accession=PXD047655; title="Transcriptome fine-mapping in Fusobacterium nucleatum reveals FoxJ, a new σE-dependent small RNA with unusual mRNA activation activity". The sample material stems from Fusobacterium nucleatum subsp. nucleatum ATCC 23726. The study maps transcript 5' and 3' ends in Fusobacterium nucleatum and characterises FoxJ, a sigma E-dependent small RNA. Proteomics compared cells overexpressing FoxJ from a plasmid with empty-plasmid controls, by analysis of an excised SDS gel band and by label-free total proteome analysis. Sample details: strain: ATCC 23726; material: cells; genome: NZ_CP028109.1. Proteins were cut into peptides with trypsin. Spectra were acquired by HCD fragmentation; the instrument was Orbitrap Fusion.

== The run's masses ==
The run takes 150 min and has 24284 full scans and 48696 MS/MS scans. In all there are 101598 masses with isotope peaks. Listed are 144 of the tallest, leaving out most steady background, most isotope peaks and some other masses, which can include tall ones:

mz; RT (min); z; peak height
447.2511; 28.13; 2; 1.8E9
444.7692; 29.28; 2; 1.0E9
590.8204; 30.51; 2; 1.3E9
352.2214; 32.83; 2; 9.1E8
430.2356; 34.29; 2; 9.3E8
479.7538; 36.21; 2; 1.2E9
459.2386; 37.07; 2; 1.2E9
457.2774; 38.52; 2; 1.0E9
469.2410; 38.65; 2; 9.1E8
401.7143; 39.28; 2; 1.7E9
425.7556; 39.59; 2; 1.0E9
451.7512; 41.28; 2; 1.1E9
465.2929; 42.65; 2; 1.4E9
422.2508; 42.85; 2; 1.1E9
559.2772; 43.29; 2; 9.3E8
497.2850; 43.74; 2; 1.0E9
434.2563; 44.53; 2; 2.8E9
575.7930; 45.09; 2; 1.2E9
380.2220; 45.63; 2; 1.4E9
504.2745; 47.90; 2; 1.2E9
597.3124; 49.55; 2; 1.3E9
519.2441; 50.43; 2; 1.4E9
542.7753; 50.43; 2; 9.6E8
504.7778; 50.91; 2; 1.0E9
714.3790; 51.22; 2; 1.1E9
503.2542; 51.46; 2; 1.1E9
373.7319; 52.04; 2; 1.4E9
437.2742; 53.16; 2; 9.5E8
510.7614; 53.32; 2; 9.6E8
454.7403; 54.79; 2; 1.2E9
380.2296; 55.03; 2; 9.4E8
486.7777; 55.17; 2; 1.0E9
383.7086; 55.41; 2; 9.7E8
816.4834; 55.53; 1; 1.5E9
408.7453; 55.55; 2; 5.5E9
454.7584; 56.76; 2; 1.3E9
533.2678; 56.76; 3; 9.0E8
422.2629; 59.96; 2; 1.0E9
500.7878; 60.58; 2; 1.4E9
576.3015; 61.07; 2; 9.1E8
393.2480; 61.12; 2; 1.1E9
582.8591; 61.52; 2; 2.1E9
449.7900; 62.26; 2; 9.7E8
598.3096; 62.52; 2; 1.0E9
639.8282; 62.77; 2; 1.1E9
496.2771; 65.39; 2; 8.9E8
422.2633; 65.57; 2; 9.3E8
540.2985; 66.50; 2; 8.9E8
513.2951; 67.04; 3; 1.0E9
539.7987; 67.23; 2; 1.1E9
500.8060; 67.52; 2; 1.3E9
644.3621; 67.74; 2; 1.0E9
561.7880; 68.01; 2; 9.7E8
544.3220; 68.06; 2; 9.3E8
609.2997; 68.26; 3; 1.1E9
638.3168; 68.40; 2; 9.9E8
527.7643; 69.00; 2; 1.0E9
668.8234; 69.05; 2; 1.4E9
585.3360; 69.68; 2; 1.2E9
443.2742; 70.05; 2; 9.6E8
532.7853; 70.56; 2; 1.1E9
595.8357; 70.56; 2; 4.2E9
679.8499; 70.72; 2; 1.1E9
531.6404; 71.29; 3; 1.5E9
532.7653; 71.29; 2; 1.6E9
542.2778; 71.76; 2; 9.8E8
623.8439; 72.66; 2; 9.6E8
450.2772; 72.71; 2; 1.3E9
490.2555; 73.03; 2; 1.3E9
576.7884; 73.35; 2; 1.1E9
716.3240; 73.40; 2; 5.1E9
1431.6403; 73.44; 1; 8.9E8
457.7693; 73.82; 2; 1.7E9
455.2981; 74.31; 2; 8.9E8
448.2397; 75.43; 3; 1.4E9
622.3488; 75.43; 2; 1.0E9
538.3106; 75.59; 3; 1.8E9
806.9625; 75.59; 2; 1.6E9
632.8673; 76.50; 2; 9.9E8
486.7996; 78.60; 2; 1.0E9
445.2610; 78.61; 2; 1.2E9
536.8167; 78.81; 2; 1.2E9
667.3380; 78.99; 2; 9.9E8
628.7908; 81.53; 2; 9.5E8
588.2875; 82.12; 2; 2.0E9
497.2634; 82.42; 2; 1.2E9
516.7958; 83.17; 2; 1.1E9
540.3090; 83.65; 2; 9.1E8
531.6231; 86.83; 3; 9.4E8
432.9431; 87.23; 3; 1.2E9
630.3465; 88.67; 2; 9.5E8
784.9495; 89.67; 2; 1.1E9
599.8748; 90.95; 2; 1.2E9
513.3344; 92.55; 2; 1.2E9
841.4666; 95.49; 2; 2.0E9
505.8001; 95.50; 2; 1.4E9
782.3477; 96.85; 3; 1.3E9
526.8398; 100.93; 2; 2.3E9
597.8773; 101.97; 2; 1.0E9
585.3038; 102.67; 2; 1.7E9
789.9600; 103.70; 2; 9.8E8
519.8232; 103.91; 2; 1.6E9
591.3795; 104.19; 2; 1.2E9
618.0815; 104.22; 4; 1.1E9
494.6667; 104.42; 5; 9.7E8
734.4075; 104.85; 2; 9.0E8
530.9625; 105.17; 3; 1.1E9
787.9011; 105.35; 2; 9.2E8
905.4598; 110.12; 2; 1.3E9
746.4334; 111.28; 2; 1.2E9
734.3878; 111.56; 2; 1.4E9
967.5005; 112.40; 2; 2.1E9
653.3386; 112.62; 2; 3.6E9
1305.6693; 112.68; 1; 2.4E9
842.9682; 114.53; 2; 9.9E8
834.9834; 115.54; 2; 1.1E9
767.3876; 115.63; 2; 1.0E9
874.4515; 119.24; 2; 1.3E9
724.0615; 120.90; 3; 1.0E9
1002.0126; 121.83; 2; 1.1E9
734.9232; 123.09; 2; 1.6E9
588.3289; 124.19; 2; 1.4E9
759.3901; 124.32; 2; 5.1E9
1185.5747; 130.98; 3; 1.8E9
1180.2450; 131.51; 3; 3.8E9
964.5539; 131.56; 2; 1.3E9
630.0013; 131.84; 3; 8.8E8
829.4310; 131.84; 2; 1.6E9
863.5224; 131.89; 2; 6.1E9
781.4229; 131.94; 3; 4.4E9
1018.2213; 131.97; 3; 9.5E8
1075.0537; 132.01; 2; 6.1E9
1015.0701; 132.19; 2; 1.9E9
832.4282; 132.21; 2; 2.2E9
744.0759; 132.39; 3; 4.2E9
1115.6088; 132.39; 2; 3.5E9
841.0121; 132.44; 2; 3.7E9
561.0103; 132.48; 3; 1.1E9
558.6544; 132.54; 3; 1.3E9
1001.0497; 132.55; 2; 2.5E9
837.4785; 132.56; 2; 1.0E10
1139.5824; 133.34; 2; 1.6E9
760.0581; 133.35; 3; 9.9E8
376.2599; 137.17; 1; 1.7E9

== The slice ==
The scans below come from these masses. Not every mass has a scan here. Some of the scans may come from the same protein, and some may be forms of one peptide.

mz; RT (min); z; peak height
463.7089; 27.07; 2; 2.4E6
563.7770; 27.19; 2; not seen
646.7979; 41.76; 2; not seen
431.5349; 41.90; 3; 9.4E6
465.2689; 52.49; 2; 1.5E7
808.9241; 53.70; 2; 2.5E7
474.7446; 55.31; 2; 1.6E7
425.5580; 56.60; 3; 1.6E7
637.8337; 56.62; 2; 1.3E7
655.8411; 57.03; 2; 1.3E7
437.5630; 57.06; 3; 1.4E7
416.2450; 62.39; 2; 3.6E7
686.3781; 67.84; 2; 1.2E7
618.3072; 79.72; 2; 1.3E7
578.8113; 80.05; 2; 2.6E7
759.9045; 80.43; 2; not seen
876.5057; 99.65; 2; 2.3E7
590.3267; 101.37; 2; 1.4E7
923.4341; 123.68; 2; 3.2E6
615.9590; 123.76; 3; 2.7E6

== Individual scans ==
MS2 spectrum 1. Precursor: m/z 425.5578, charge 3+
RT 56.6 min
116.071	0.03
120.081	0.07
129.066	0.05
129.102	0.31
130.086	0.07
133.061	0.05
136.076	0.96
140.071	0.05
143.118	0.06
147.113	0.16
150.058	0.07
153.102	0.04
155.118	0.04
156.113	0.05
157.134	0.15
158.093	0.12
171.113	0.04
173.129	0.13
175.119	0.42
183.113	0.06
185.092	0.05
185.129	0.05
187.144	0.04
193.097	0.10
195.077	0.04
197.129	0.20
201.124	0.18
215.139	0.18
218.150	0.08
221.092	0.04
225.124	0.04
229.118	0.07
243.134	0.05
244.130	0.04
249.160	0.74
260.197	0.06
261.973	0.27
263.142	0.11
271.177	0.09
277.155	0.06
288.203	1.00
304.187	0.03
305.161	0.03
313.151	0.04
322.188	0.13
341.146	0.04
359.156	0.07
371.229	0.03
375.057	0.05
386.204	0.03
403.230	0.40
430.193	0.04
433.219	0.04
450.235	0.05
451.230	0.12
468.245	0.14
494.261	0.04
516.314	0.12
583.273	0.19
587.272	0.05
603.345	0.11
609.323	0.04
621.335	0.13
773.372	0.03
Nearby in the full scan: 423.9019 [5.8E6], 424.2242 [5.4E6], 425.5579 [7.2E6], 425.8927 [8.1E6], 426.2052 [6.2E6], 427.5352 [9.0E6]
Ion assignments: 175.119 (y1), 288.203 (y2), 403.230 (y3), 516.314 (y4), 603.345 (y5), 243.134 (b2), 371.229 (b3), 158.093 (y1-NH3), 271.177 (y2-NH3), 386.204 (y3-NH3), 225.124 (b2-H2O), 468.245 (b4-H2O), 583.273 (b5-H2O), 215.139 (a2), 359.156 (internal-KDD), 430.193 (internal-KDDA)
Ranked matches:
1. EIKDDASLDLR (secure)

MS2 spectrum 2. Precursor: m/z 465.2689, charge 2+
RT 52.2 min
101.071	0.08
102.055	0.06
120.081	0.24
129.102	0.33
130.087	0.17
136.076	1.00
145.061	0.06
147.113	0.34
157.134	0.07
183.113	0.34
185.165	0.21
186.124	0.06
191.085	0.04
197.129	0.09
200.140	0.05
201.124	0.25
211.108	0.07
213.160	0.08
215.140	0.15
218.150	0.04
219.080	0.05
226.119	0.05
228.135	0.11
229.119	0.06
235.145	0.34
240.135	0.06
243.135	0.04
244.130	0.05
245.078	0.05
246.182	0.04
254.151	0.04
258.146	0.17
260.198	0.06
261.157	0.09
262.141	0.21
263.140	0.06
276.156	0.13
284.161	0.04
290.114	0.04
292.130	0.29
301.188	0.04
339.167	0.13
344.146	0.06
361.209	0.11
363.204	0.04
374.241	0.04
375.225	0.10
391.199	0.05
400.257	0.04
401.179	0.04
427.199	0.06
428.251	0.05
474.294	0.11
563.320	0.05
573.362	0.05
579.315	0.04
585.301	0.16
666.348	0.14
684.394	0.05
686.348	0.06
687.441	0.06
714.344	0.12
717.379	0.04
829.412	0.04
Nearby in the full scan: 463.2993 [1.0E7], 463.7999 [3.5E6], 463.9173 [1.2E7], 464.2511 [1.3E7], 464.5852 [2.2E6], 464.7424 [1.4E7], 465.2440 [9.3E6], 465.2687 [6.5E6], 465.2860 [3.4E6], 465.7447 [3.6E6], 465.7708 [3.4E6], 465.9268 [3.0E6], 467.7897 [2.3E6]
Ion assignments: 147.113 (y1), 262.141 (y2), 361.209 (y3), 474.294 (y4), 573.362 (y5), 229.119 (b2), 129.102 (y1-H2O), 130.087 (y1-NH3), 244.130 (y2-H2O), 684.394 (y6-NH3), 211.108 (b2-H2O), 339.167 (b3-H2O), 102.055 (a1), 201.124 (a2), 101.071 (Imm-Q)
Ranked matches:
1. EVQVLVDK (probable)

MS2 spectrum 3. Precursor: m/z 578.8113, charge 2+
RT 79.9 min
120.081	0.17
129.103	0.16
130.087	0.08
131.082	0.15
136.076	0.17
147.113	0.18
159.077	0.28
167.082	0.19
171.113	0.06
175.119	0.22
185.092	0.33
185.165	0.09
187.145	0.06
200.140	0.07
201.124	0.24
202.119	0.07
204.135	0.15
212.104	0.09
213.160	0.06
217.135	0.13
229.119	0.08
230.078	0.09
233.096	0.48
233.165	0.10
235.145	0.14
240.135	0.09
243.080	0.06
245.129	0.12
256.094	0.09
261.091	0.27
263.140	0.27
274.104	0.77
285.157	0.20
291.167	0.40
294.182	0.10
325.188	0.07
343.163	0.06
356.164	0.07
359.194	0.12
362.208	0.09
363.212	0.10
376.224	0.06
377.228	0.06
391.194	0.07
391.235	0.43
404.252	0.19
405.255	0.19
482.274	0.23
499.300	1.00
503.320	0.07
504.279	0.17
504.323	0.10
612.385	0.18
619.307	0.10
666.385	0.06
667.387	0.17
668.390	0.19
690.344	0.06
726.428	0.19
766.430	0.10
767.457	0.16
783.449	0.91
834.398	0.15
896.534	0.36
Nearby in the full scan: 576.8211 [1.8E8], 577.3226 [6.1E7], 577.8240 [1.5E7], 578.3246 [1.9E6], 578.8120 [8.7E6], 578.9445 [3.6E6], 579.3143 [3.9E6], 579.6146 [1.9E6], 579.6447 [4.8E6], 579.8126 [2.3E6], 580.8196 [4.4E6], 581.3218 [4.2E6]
Ion assignments: 175.119 (y1), 499.300 (y4), 612.385 (y5), 726.428 (y6), 783.449 (y7), 896.534 (y8), 261.091 (b2), 482.274 (y4-NH3), 766.430 (y7-NH3), 243.080 (b2-H2O), 356.164 (b3-H2O), 233.096 (a2), 285.157 (internal-IGN), 325.188 (internal-NIP)
Ranked matches:
1. EMIGNIPNLR (secure)
Probable second peptide in the scan: NDITSAVAEGSADISER, charge 3, m/z 578.94; its peaks: 230.078 (b2), 343.163 (b3), 391.194 (y3), 504.279 (y4), 619.307 (y5), 690.344 (y6), 834.398 (y8)

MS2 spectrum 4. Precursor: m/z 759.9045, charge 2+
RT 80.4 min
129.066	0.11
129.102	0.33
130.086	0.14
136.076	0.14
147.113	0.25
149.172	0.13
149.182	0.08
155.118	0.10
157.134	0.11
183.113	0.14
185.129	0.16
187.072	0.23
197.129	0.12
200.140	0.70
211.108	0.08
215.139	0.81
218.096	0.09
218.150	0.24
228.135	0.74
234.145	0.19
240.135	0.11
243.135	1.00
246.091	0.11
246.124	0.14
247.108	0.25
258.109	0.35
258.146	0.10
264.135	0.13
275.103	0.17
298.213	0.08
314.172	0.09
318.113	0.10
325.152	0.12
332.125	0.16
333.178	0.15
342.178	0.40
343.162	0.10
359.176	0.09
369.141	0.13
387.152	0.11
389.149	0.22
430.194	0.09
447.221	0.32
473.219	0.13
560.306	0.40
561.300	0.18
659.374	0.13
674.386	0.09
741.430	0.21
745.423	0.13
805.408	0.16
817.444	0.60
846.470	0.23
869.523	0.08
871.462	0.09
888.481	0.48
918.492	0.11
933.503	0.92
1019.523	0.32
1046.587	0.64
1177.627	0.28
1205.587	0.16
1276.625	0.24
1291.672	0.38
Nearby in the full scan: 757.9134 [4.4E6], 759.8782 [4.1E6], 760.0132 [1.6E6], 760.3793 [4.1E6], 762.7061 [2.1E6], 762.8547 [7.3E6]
Ion assignments: 147.113 (y1), 561.300 (y4), 674.386 (y5), 745.423 (y6), 846.470 (y7), 933.503 (y8), 1046.587 (y9), 1177.627 (y10), 1291.672 (y11), 228.135 (b2), 342.178 (b3), 473.219 (b4), 129.102 (y1-H2O), 130.086 (y1-NH3), 258.146 (y2-H2O), 211.108 (b2-NH3), 325.152 (b3-NH3), 200.140 (a2), 359.176 (internal-LNM)
Ranked matches:
1. NLNMLSTALREEK (secure)

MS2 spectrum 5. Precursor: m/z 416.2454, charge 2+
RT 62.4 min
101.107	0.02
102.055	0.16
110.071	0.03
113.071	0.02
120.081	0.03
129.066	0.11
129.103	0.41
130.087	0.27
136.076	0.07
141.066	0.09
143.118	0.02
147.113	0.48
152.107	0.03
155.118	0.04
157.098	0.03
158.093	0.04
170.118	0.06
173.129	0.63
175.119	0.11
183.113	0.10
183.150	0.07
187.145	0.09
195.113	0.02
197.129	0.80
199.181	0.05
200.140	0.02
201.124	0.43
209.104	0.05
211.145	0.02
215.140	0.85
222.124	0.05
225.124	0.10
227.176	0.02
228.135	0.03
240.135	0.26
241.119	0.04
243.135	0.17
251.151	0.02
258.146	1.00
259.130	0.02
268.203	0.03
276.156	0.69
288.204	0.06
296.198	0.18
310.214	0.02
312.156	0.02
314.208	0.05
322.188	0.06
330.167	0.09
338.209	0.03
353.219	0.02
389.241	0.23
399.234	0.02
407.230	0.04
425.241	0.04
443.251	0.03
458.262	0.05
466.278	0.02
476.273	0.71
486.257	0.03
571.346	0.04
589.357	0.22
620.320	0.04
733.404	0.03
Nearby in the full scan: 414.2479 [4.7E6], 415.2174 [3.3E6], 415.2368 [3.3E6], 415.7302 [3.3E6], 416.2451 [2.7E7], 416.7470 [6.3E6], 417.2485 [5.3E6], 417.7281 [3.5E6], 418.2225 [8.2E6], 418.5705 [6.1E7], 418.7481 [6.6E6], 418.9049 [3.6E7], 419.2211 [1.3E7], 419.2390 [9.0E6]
Ion assignments: 147.113 (y1), 276.156 (y2), 389.241 (y3), 476.273 (y4), 589.357 (y5), 243.135 (b2), 443.251 (b4), 129.103 (y1-H2O), 130.087 (y1-NH3), 258.146 (y2-H2O), 259.130 (y2-NH3), 458.262 (y4-H2O), 571.346 (y5-H2O), 225.124 (b2-H2O), 338.209 (b3-H2O), 425.241 (b4-H2O), 102.055 (a1), 215.140 (a2), 173.129 (internal-LS-CO), 183.113 (internal-LS-H2O), 199.181 (internal-IL-CO), 201.124 (internal-LS), 227.176 (internal-IL), 296.198 (internal-ILS-H2O), 312.156 (internal-SLE-H2O), 314.208 (internal-ILS), 330.167 (internal-SLE), 101.107 (Imm-K)
Ranked matches:
1. EILSLEK (outside chance)
2. ELLSIEK (outside chance)
3. EIISIEK (outside chance)
These differ only by I and L, which have the same mass.

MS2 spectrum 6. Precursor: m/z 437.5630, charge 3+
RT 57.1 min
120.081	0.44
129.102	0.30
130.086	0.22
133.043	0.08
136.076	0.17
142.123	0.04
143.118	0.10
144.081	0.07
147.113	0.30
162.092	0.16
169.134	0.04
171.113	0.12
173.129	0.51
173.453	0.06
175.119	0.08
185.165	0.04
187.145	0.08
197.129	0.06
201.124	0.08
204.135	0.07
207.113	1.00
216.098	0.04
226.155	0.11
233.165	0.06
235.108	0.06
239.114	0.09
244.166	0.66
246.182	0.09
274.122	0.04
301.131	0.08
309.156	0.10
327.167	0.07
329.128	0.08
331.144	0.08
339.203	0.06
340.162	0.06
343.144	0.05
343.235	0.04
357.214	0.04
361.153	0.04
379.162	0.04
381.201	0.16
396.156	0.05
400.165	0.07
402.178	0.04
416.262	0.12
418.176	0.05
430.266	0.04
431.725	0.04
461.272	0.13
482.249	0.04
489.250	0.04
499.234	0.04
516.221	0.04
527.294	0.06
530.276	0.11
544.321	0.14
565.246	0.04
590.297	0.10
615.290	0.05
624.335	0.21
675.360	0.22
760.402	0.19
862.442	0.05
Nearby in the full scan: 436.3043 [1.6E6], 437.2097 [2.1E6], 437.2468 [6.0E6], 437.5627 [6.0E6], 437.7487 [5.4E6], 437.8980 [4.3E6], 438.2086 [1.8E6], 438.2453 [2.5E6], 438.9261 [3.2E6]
Ion assignments: 147.113 (y1), 246.182 (y2), 461.272 (y4), 624.335 (y5), 381.201 (y6++), 862.442 (y7), 431.725 (y7++), 482.249 (y8++), 235.108 (b2), 129.102 (y1-H2O), 130.086 (y1-NH3), 357.214 (y3-NH3), 530.276 (y9-NH3++), 207.113 (a2), 340.162 (internal-TTH), 361.153 (internal-YSQ-H2O), 379.162 (internal-YSQ), 402.178 (internal-THY), 516.221 (internal-HYSQ), 120.081 (Imm-F), 136.076 (Imm-Y)
Ranked matches:
1. SFITTHYSQVK (secure)

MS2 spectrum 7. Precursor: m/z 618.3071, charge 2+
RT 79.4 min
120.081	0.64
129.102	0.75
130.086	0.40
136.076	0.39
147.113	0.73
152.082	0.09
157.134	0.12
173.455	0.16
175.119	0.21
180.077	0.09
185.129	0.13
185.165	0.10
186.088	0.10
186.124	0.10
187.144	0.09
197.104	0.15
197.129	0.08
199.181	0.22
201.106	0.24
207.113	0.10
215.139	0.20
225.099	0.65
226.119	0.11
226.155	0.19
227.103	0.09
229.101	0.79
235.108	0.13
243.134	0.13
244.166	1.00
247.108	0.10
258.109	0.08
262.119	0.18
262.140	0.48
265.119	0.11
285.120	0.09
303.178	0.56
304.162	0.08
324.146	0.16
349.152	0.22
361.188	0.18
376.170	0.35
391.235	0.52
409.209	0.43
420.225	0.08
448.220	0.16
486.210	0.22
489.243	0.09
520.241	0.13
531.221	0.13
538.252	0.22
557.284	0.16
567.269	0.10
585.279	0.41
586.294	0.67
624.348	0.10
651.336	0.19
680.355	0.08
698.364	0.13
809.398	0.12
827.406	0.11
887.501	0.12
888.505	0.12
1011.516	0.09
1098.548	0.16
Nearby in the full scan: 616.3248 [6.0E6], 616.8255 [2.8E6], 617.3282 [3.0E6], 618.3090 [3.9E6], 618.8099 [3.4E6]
Ion assignments: 147.113 (y1), 262.140 (y2), 409.209 (y3), 538.252 (y4), 651.336 (y5), 1011.516 (y8), 1098.548 (y9), 225.099 (b2), 486.210 (b4), 585.279 (b5), 698.364 (b6), 827.406 (b7), 129.102 (y1-H2O), 130.086 (y1-NH3), 520.241 (y4-H2O), 567.269 (b5-H2O), 680.355 (b6-H2O), 809.398 (b7-H2O), 197.104 (a2), 557.284 (a5), 349.152 (internal-SFN), 361.188 (internal-FNV), 448.220 (internal-SFNV), 120.081 (Imm-F)
Ranked matches:
1. HSFNVLEFDK (secure)

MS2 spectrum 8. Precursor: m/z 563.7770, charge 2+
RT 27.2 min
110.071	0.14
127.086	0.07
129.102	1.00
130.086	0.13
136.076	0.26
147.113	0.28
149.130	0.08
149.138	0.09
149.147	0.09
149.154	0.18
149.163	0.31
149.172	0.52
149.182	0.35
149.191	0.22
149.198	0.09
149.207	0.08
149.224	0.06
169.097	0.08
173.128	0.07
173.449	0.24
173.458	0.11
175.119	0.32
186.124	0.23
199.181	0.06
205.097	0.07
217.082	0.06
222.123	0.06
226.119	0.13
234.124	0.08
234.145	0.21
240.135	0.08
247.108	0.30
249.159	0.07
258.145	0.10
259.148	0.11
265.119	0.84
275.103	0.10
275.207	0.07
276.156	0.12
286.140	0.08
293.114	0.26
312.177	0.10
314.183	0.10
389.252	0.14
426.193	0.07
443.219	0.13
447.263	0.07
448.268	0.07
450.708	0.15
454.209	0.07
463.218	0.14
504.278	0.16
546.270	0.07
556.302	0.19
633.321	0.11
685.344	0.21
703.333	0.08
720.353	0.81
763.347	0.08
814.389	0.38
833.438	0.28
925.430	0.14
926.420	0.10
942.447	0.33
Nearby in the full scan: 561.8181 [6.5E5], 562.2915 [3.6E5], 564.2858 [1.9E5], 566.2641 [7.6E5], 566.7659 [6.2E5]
Ion assignments: 147.113 (y1), 275.207 (y2), 389.252 (y3), 504.278 (y4), 633.321 (y5), 720.353 (y6), 833.438 (y7), 293.114 (b2), 129.102 (y1-H2O), 130.086 (y1-NH3), 703.333 (y6-NH3), 275.103 (b2-H2O), 265.119 (a2), 136.076 (Imm-Y)
Ranked matches:
1. EYISEDNKK via the M+1 peak (secure)

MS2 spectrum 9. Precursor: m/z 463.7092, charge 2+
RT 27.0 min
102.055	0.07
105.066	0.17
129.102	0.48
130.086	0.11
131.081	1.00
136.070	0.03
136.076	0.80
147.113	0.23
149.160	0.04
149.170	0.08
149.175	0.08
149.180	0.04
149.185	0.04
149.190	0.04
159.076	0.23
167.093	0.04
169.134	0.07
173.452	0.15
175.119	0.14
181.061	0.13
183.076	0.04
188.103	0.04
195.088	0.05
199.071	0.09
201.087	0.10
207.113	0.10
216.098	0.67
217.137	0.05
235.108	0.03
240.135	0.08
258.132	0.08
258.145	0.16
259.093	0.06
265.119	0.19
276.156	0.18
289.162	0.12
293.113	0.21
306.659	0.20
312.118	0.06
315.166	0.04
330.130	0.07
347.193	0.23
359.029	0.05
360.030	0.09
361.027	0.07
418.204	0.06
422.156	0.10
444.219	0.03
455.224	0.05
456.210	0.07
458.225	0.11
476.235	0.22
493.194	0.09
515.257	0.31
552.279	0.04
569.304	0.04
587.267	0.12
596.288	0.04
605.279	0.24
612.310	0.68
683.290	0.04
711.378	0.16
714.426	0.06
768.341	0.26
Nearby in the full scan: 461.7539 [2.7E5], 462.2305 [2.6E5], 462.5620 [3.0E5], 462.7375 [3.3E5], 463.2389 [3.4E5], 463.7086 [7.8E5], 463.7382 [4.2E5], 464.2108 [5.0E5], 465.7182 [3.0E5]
Ion assignments: 147.113 (y1), 276.156 (y2), 347.193 (y3), 476.235 (y4), 605.279 (y5), 768.341 (y6), 159.076 (b2), 129.102 (y1-H2O), 130.086 (y1-NH3), 258.145 (y2-H2O), 458.225 (y4-H2O), 587.267 (y5-H2O), 131.081 (a2), 183.076 (internal-EA-H2O), 201.087 (internal-EA), 207.113 (internal-AY-CO), 235.108 (internal-AY), 259.093 (internal-EE), 265.119 (internal-YE-CO), 293.113 (internal-YE), 312.118 (internal-EEA-H2O), 330.130 (internal-EEA), 422.156 (internal-YEE), 493.194 (internal-AYEE), 102.055 (Imm-E), 136.076 (Imm-Y)
Ranked matches:
1. SAYEEAEK (secure)
Probable second peptide in the scan: SQVPPEGGR, charge 2, m/z 463.74; its peaks: 175.119 (y1), 216.098 (b2), 289.162 (y3), 315.166 (b3), 418.204 (y4), 515.257 (y5), 612.310 (y6), 711.378 (y7)

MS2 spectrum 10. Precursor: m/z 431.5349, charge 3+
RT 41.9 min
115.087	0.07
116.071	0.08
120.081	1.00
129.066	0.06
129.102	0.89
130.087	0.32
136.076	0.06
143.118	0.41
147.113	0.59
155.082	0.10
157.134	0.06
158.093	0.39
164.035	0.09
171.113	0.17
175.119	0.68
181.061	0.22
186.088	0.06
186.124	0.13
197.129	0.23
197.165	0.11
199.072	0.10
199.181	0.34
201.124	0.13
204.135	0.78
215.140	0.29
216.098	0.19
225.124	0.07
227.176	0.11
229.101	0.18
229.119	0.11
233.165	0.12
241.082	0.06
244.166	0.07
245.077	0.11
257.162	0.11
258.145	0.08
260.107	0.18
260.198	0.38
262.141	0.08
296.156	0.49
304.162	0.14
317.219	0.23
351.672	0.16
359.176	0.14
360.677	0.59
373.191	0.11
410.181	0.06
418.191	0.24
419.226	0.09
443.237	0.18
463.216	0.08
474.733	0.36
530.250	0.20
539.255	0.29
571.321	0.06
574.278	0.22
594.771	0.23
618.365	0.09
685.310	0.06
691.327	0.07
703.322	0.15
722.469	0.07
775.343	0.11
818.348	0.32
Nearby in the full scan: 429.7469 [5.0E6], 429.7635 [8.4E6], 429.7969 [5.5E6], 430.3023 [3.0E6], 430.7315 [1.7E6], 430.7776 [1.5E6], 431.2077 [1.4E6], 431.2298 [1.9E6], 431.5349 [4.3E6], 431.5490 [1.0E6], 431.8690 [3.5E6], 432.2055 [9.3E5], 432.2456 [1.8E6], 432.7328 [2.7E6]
Ion assignments: 175.119 (y1), 304.162 (y2), 296.156 (y4++), 360.677 (y5++), 418.191 (y6++), 474.733 (y7++), 539.255 (y8++), 216.098 (b2), 158.093 (y1-NH3), 443.237 (y3-NH3), 574.278 (y4-NH3), 703.322 (y5-NH3), 351.672 (y5-H2O++), 818.348 (y6-NH3), 530.250 (y8-H2O++), 594.771 (y9-NH3++), 199.072 (b2-NH3)
Ranked matches:
1. SQELDEMRER (secure)

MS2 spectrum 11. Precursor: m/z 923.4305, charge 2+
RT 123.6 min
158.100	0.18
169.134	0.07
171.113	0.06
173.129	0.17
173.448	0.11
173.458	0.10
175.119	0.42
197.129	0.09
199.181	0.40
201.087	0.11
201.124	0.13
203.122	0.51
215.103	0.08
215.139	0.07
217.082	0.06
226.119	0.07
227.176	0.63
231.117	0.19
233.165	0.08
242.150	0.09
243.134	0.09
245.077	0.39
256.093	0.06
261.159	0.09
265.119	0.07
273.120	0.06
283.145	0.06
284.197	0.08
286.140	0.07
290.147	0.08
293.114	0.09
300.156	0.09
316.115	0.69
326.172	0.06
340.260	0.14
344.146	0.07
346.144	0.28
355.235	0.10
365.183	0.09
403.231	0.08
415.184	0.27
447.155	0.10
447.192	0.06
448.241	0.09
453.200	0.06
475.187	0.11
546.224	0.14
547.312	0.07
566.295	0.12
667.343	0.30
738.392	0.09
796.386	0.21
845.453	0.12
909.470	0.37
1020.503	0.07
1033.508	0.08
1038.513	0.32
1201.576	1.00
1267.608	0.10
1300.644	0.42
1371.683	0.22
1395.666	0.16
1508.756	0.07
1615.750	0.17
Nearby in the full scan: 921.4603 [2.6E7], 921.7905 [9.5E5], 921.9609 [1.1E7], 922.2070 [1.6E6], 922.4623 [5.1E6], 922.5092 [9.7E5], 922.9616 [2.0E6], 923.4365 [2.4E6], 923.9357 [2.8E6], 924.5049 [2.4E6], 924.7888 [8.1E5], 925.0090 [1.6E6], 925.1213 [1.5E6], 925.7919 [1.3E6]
Ion assignments: 175.119 (y1), 290.147 (y2), 403.231 (y3), 566.295 (y4), 667.343 (y5), 796.386 (y6), 909.470 (y7), 1038.513 (y8), 1201.576 (y9), 1300.644 (y10), 1371.683 (y11), 1615.750 (y13), 231.117 (b2), 346.144 (b3), 475.187 (b4), 546.224 (b5), 273.120 (y2-NH3), 1020.503 (y8-H2O), 203.122 (a2), 447.192 (a4), 171.113 (internal-AV), 201.087 (internal-EA), 215.103 (internal-VD), 215.139 (internal-EL-CO), 217.082 (internal-DE-CO), 243.134 (internal-EL), 245.077 (internal-DE), 265.119 (internal-TY), 293.114 (internal-YE), 300.156 (internal-EAV), 316.115 (internal-DEA), 344.146 (internal-VDE), 415.184 (internal-VDEA)
Ranked matches:
1. MVDEAVYELETYLDR (secure)

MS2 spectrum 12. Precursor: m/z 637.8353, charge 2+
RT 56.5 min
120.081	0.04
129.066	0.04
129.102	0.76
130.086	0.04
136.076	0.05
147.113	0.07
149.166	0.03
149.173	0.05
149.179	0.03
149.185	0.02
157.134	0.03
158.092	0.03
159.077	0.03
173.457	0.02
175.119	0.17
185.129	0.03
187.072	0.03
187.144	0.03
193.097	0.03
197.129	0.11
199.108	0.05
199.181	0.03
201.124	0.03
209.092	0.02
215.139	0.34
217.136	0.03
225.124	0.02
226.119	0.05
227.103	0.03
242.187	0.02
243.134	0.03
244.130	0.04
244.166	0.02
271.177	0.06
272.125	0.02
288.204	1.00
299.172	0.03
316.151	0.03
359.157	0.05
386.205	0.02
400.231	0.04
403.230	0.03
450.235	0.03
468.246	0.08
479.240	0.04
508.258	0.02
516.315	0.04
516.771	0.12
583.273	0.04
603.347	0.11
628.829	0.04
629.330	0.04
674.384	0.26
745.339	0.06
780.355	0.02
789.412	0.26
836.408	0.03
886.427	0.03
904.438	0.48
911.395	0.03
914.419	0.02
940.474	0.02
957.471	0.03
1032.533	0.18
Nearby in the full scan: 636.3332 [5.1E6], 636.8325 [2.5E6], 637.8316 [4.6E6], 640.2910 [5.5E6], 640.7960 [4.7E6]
Same neutral mass as scan 1, at another charge and at about the same time. The peaks in common include that scan's b2, y1, y2, y3, y4 and y5.
Ion assignments: 175.119 (y1), 288.204 (y2), 403.230 (y3), 516.315 (y4), 603.347 (y5), 674.384 (y6), 789.412 (y7), 904.438 (y8), 1032.533 (y9), 516.771 (y9++), 243.134 (b2), 158.092 (y1-NH3), 271.177 (y2-NH3), 386.205 (y3-NH3), 886.427 (y8-H2O), 508.258 (y9-NH3++), 225.124 (b2-H2O), 468.246 (b4-H2O), 583.273 (b5-H2O), 215.139 (a2), 628.829 (p-H2O++), 159.077 (internal-AS), 187.072 (internal-DA), 201.124 (internal-SL), 242.187 (internal-IK), 244.130 (internal-KD), 316.151 (internal-SLD), 359.157 (internal-KDD), 629.330 (p-H2O++ isotope)
Ranked matches:
1. EIKDDASLDLR (secure)

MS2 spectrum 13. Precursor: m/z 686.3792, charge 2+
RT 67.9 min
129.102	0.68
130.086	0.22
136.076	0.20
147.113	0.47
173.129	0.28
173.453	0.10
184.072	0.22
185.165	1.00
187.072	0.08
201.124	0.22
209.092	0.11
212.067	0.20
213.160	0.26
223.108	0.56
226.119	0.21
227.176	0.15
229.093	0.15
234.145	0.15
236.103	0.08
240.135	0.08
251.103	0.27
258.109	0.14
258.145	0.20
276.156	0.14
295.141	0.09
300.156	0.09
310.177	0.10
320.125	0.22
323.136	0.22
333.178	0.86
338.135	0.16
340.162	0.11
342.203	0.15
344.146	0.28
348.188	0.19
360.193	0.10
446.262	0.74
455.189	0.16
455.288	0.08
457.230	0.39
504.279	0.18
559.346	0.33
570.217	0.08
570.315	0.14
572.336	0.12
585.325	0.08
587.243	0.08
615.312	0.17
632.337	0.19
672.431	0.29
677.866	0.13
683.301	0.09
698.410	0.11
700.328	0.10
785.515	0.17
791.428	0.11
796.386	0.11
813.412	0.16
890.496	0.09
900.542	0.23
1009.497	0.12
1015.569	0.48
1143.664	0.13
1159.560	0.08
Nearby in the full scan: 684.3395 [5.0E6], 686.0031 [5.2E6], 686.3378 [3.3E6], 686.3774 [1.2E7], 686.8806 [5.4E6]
Ion assignments: 147.113 (y1), 276.156 (y2), 333.178 (y3), 446.262 (y4), 559.346 (y5), 672.431 (y6), 785.515 (y7), 900.542 (y8), 1015.569 (y9), 1143.664 (y10), 572.336 (y10++), 229.093 (b2), 587.243 (b5), 700.328 (b6), 813.412 (b7), 129.102 (y1-H2O), 130.086 (y1-NH3), 258.145 (y2-H2O), 212.067 (b2-NH3), 340.162 (b3-NH3), 455.189 (b4-NH3), 570.217 (b5-NH3), 683.301 (b6-NH3), 796.386 (b7-NH3), 677.866 (p-NH3++), 187.072 (internal-GE), 227.176 (internal-IL), 300.156 (internal-IGE), 342.203 (internal-DIL), 344.146 (internal-DDI), 455.288 (internal-DILI), 457.230 (internal-DDIL)
Ranked matches:
1. NNKDDILIIGEK (secure)

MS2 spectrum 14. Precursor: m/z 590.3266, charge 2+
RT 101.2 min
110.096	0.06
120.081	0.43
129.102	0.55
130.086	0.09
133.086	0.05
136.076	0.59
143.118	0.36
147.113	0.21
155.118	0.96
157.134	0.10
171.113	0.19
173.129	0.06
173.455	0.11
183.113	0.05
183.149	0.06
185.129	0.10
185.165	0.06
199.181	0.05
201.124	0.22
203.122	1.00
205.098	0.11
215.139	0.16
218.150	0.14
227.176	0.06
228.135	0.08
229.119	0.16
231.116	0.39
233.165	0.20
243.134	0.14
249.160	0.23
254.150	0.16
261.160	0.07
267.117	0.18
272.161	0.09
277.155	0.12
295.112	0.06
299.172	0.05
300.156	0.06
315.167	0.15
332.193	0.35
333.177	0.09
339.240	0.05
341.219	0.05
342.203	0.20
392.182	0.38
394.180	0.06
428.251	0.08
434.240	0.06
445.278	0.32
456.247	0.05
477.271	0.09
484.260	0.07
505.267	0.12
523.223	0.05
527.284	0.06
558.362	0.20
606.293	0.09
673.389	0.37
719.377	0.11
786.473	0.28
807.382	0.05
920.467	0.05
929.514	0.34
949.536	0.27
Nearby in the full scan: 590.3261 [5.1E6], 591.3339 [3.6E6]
Ion assignments: 147.113 (y1), 218.150 (y2), 332.193 (y3), 445.278 (y4), 558.362 (y5), 673.389 (y6), 786.473 (y7), 949.536 (y8), 231.116 (b2), 394.180 (b3), 129.102 (y1-H2O), 130.086 (y1-NH3), 201.124 (y2-NH3), 315.167 (y3-NH3), 428.251 (y4-NH3), 203.122 (a2), 199.181 (internal-IL-CO), 227.176 (internal-IL), 228.135 (internal-LN), 229.119 (internal-LD), 249.160 (internal-YL-CO), 267.117 (internal-MY-CO), 277.155 (internal-YL), 295.112 (internal-MY), 299.172 (internal-LNA), 341.219 (internal-ILN), 342.203 (internal-LDI), 392.182 (internal-YLD), 456.247 (internal-DILN), 505.267 (internal-YLDI), 523.223 (internal-MYLD), 136.076 (Imm-Y)
Ranked matches:
1. VMYLDILNAK (secure)

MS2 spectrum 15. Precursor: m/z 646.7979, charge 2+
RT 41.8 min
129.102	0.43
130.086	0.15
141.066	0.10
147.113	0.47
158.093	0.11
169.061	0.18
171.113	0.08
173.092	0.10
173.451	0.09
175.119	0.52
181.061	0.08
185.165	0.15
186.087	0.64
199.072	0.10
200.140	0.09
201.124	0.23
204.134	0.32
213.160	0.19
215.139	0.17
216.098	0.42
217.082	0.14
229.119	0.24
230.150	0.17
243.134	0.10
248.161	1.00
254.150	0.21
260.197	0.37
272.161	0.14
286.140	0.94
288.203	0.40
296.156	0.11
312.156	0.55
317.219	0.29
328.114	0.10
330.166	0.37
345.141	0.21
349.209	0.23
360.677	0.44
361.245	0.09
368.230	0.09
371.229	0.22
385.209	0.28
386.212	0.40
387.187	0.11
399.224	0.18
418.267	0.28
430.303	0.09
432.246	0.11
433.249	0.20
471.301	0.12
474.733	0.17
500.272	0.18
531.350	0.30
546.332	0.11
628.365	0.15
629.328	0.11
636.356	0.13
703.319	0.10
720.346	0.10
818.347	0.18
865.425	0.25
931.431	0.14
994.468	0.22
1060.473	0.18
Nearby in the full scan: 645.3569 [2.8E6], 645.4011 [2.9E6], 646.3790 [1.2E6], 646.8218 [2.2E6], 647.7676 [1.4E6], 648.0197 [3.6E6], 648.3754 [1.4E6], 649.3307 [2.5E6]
Same neutral mass as scan 10, at another charge and at about the same time. The peaks in common include that scan's b2, y1, y5++ and y7++.
Ion assignments: 175.119 (y1), 720.346 (y5), 360.677 (y5++), 474.733 (y7++), 216.098 (b2), 345.141 (b3), 158.093 (y1-NH3), 703.319 (y5-NH3), 818.347 (y6-NH3), 931.431 (y7-NH3), 1060.473 (y8-NH3), 199.072 (b2-NH3), 328.114 (b3-NH3)
Ranked matches:
1. SQELDEMRER (probable)

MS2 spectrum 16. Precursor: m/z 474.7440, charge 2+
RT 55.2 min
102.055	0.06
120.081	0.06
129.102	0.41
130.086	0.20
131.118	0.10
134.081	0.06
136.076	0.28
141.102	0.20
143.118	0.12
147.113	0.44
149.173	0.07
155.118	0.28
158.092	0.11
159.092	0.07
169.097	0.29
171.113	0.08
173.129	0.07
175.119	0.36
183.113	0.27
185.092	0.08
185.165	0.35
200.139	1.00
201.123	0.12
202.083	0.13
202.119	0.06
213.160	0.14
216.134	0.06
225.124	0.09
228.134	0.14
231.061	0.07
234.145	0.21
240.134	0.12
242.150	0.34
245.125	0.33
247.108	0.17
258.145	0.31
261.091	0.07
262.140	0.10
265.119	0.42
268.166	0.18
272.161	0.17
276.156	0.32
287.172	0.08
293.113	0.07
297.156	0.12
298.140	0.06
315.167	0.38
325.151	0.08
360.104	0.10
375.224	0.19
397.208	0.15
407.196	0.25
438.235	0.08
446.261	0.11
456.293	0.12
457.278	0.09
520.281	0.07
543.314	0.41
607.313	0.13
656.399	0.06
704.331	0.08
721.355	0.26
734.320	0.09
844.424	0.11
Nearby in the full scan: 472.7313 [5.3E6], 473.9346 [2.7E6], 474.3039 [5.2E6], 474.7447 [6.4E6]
Ion assignments: 147.113 (y1), 276.156 (y2), 407.196 (y3), 520.281 (y4), 607.313 (y5), 721.355 (y6), 228.134 (b2), 129.102 (y1-H2O), 130.086 (y1-NH3), 258.145 (y2-H2O), 704.331 (y6-NH3), 325.151 (b3-NH3), 200.139 (a2), 297.156 (internal-INS-H2O), 315.167 (internal-INS), 102.055 (Imm-E)
Ranked matches:
1. NINSLMEK (secure)

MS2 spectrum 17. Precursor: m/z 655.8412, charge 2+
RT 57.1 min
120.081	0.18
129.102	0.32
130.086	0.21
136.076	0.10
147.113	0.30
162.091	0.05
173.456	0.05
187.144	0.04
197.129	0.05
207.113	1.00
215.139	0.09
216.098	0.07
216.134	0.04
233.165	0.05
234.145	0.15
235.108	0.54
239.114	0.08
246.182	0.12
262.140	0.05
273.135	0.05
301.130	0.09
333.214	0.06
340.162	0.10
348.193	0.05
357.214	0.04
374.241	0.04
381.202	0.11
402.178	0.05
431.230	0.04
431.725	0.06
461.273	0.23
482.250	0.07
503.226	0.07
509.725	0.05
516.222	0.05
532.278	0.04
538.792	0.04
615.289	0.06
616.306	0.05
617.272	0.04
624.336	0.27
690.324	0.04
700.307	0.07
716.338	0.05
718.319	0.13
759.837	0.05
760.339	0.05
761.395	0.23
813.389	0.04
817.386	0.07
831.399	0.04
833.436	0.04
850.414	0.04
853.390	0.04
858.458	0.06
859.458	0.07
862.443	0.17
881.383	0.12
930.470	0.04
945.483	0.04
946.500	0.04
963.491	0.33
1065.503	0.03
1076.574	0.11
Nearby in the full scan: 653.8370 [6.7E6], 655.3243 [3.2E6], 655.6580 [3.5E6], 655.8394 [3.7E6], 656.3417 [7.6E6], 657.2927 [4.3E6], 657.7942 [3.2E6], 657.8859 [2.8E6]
Same neutral mass as scan 6, in a different charge state and at about the same time. Shared peaks include that scan's y1, y2, y4, y5, y6++, y7, y7++ and y8++.
Ion assignments: 147.113 (y1), 246.182 (y2), 374.241 (y3), 461.273 (y4), 624.336 (y5), 761.395 (y6), 381.202 (y6++), 862.443 (y7), 431.725 (y7++), 963.491 (y8), 482.250 (y8++), 1076.574 (y9), 538.792 (y9++), 235.108 (b2), 348.193 (b3), 850.414 (b7), 1065.503 (b9), 129.102 (y1-H2O), 130.086 (y1-NH3), 357.214 (y3-NH3), 945.483 (y8-H2O), 431.230 (b4-H2O), 532.278 (b5-H2O), 207.113 (a2), 187.144 (internal-IT-CO), 197.129 (internal-IT-H2O), 215.139 (internal-IT), 216.098 (internal-SQ), 239.114 (internal-TH), 273.135 (internal-HY-CO), 301.130 (internal-HY), 340.162 (internal-TTH), 402.178 (internal-THY), 503.226 (internal-TTHY), 516.222 (internal-HYSQ), 120.081 (Imm-F), 136.076 (Imm-Y)
Ranked matches:
1. SFITTHYSQVK (secure)

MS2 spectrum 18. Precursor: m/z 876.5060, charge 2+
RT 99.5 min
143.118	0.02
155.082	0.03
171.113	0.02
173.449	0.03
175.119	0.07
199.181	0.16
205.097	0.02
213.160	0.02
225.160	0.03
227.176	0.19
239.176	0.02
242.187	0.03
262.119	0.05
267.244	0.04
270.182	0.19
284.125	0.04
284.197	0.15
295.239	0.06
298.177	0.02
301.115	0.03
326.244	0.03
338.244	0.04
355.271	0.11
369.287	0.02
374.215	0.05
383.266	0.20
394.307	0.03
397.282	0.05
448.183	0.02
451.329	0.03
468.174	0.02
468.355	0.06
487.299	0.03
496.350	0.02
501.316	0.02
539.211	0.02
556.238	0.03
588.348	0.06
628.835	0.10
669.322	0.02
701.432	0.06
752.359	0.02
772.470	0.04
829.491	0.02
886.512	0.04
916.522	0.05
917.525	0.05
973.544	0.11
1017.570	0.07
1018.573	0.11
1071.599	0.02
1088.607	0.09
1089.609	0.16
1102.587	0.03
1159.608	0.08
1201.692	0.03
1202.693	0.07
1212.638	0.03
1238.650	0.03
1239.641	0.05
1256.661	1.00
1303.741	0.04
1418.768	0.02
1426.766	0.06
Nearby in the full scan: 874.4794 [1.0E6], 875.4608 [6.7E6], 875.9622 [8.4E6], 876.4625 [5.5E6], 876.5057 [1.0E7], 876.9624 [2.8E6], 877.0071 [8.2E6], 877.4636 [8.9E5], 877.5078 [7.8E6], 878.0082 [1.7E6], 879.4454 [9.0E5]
Ion assignments: 175.119 (y1), 374.215 (y3), 487.299 (y4), 588.348 (y5), 701.432 (y6), 772.470 (y7), 886.512 (y8), 973.544 (y9), 1102.587 (y10), 1159.608 (y11), 1256.661 (y12), 628.835 (y12++), 1426.766 (y14), 227.176 (b2), 326.244 (b3), 383.266 (b4), 496.350 (b5), 1238.650 (y12-H2O), 1239.641 (y12-NH3), 199.181 (a2), 355.271 (a4), 468.355 (a5), 143.118 (internal-GI-CO), 155.082 (internal-PG), 171.113 (internal-GI), 213.160 (internal-LV), 270.182 (internal-LVG), 284.125 (internal-PGE), 556.238 (internal-PGESNA)
Ranked matches:
1. LLVGIPGESNALTIAQR (secure)
Probable second peptide in the scan: FGGADTLATSNTIAAAIR, charge 2, m/z 875.46; its peaks: 205.097 (b2), 262.119 (b3), 448.183 (b5), 501.316 (y5), 829.491 (y8), 916.522 (y9), 1017.570 (y10), 1088.607 (y11), 1201.692 (y12)

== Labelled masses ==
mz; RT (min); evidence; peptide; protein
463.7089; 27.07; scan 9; SAYEEAEK; mutS2
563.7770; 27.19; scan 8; EYISEDNKK via the M+1 peak; mutS2
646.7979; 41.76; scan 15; SQELDEMRER; mutS2
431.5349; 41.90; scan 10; SQELDEMRER; mutS2
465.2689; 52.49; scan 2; EVQVLVDK; -
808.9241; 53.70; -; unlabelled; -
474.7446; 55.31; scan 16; NINSLMEK; mutS2
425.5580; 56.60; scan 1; EIKDDASLDLR; mutS2
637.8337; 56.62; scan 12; EIKDDASLDLR; mutS2
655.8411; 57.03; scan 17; SFITTHYSQVK; mutS2
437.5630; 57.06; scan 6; SFITTHYSQVK; mutS2
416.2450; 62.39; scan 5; EILSLEK (I or L uncertain); mutS2
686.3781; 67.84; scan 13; NNKDDILIIGEK; mutS2
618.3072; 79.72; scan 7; HSFNVLEFDK; mutS2
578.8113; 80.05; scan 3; EMIGNIPNLR; mutS2
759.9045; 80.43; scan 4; NLNMLSTALREEK; mutS2
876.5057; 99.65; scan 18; LLVGIPGESNALTIAQR; mutS2
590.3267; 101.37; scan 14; VMYLDILNAK; mutS2
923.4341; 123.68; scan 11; MVDEAVYELETYLDR; mutS2
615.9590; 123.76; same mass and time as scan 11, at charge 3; MVDEAVYELETYLDR; mutS2

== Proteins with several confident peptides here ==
- Scans 1, 3, 4, 5, 6, 7, 8, 9, 10, 11, 12, 13, 14, 15, 16, 17 and 18: 14 peptides of Endonuclease MutS2 (mutS2, Q8RIK8). These scans cover residues 4-13, 70-77, 118-127, 142-152, 258-279, 297-303, 441-451, 478-494, 507-515, 527-536, 568-575, 607-619 and 709-723 of its 778 residues.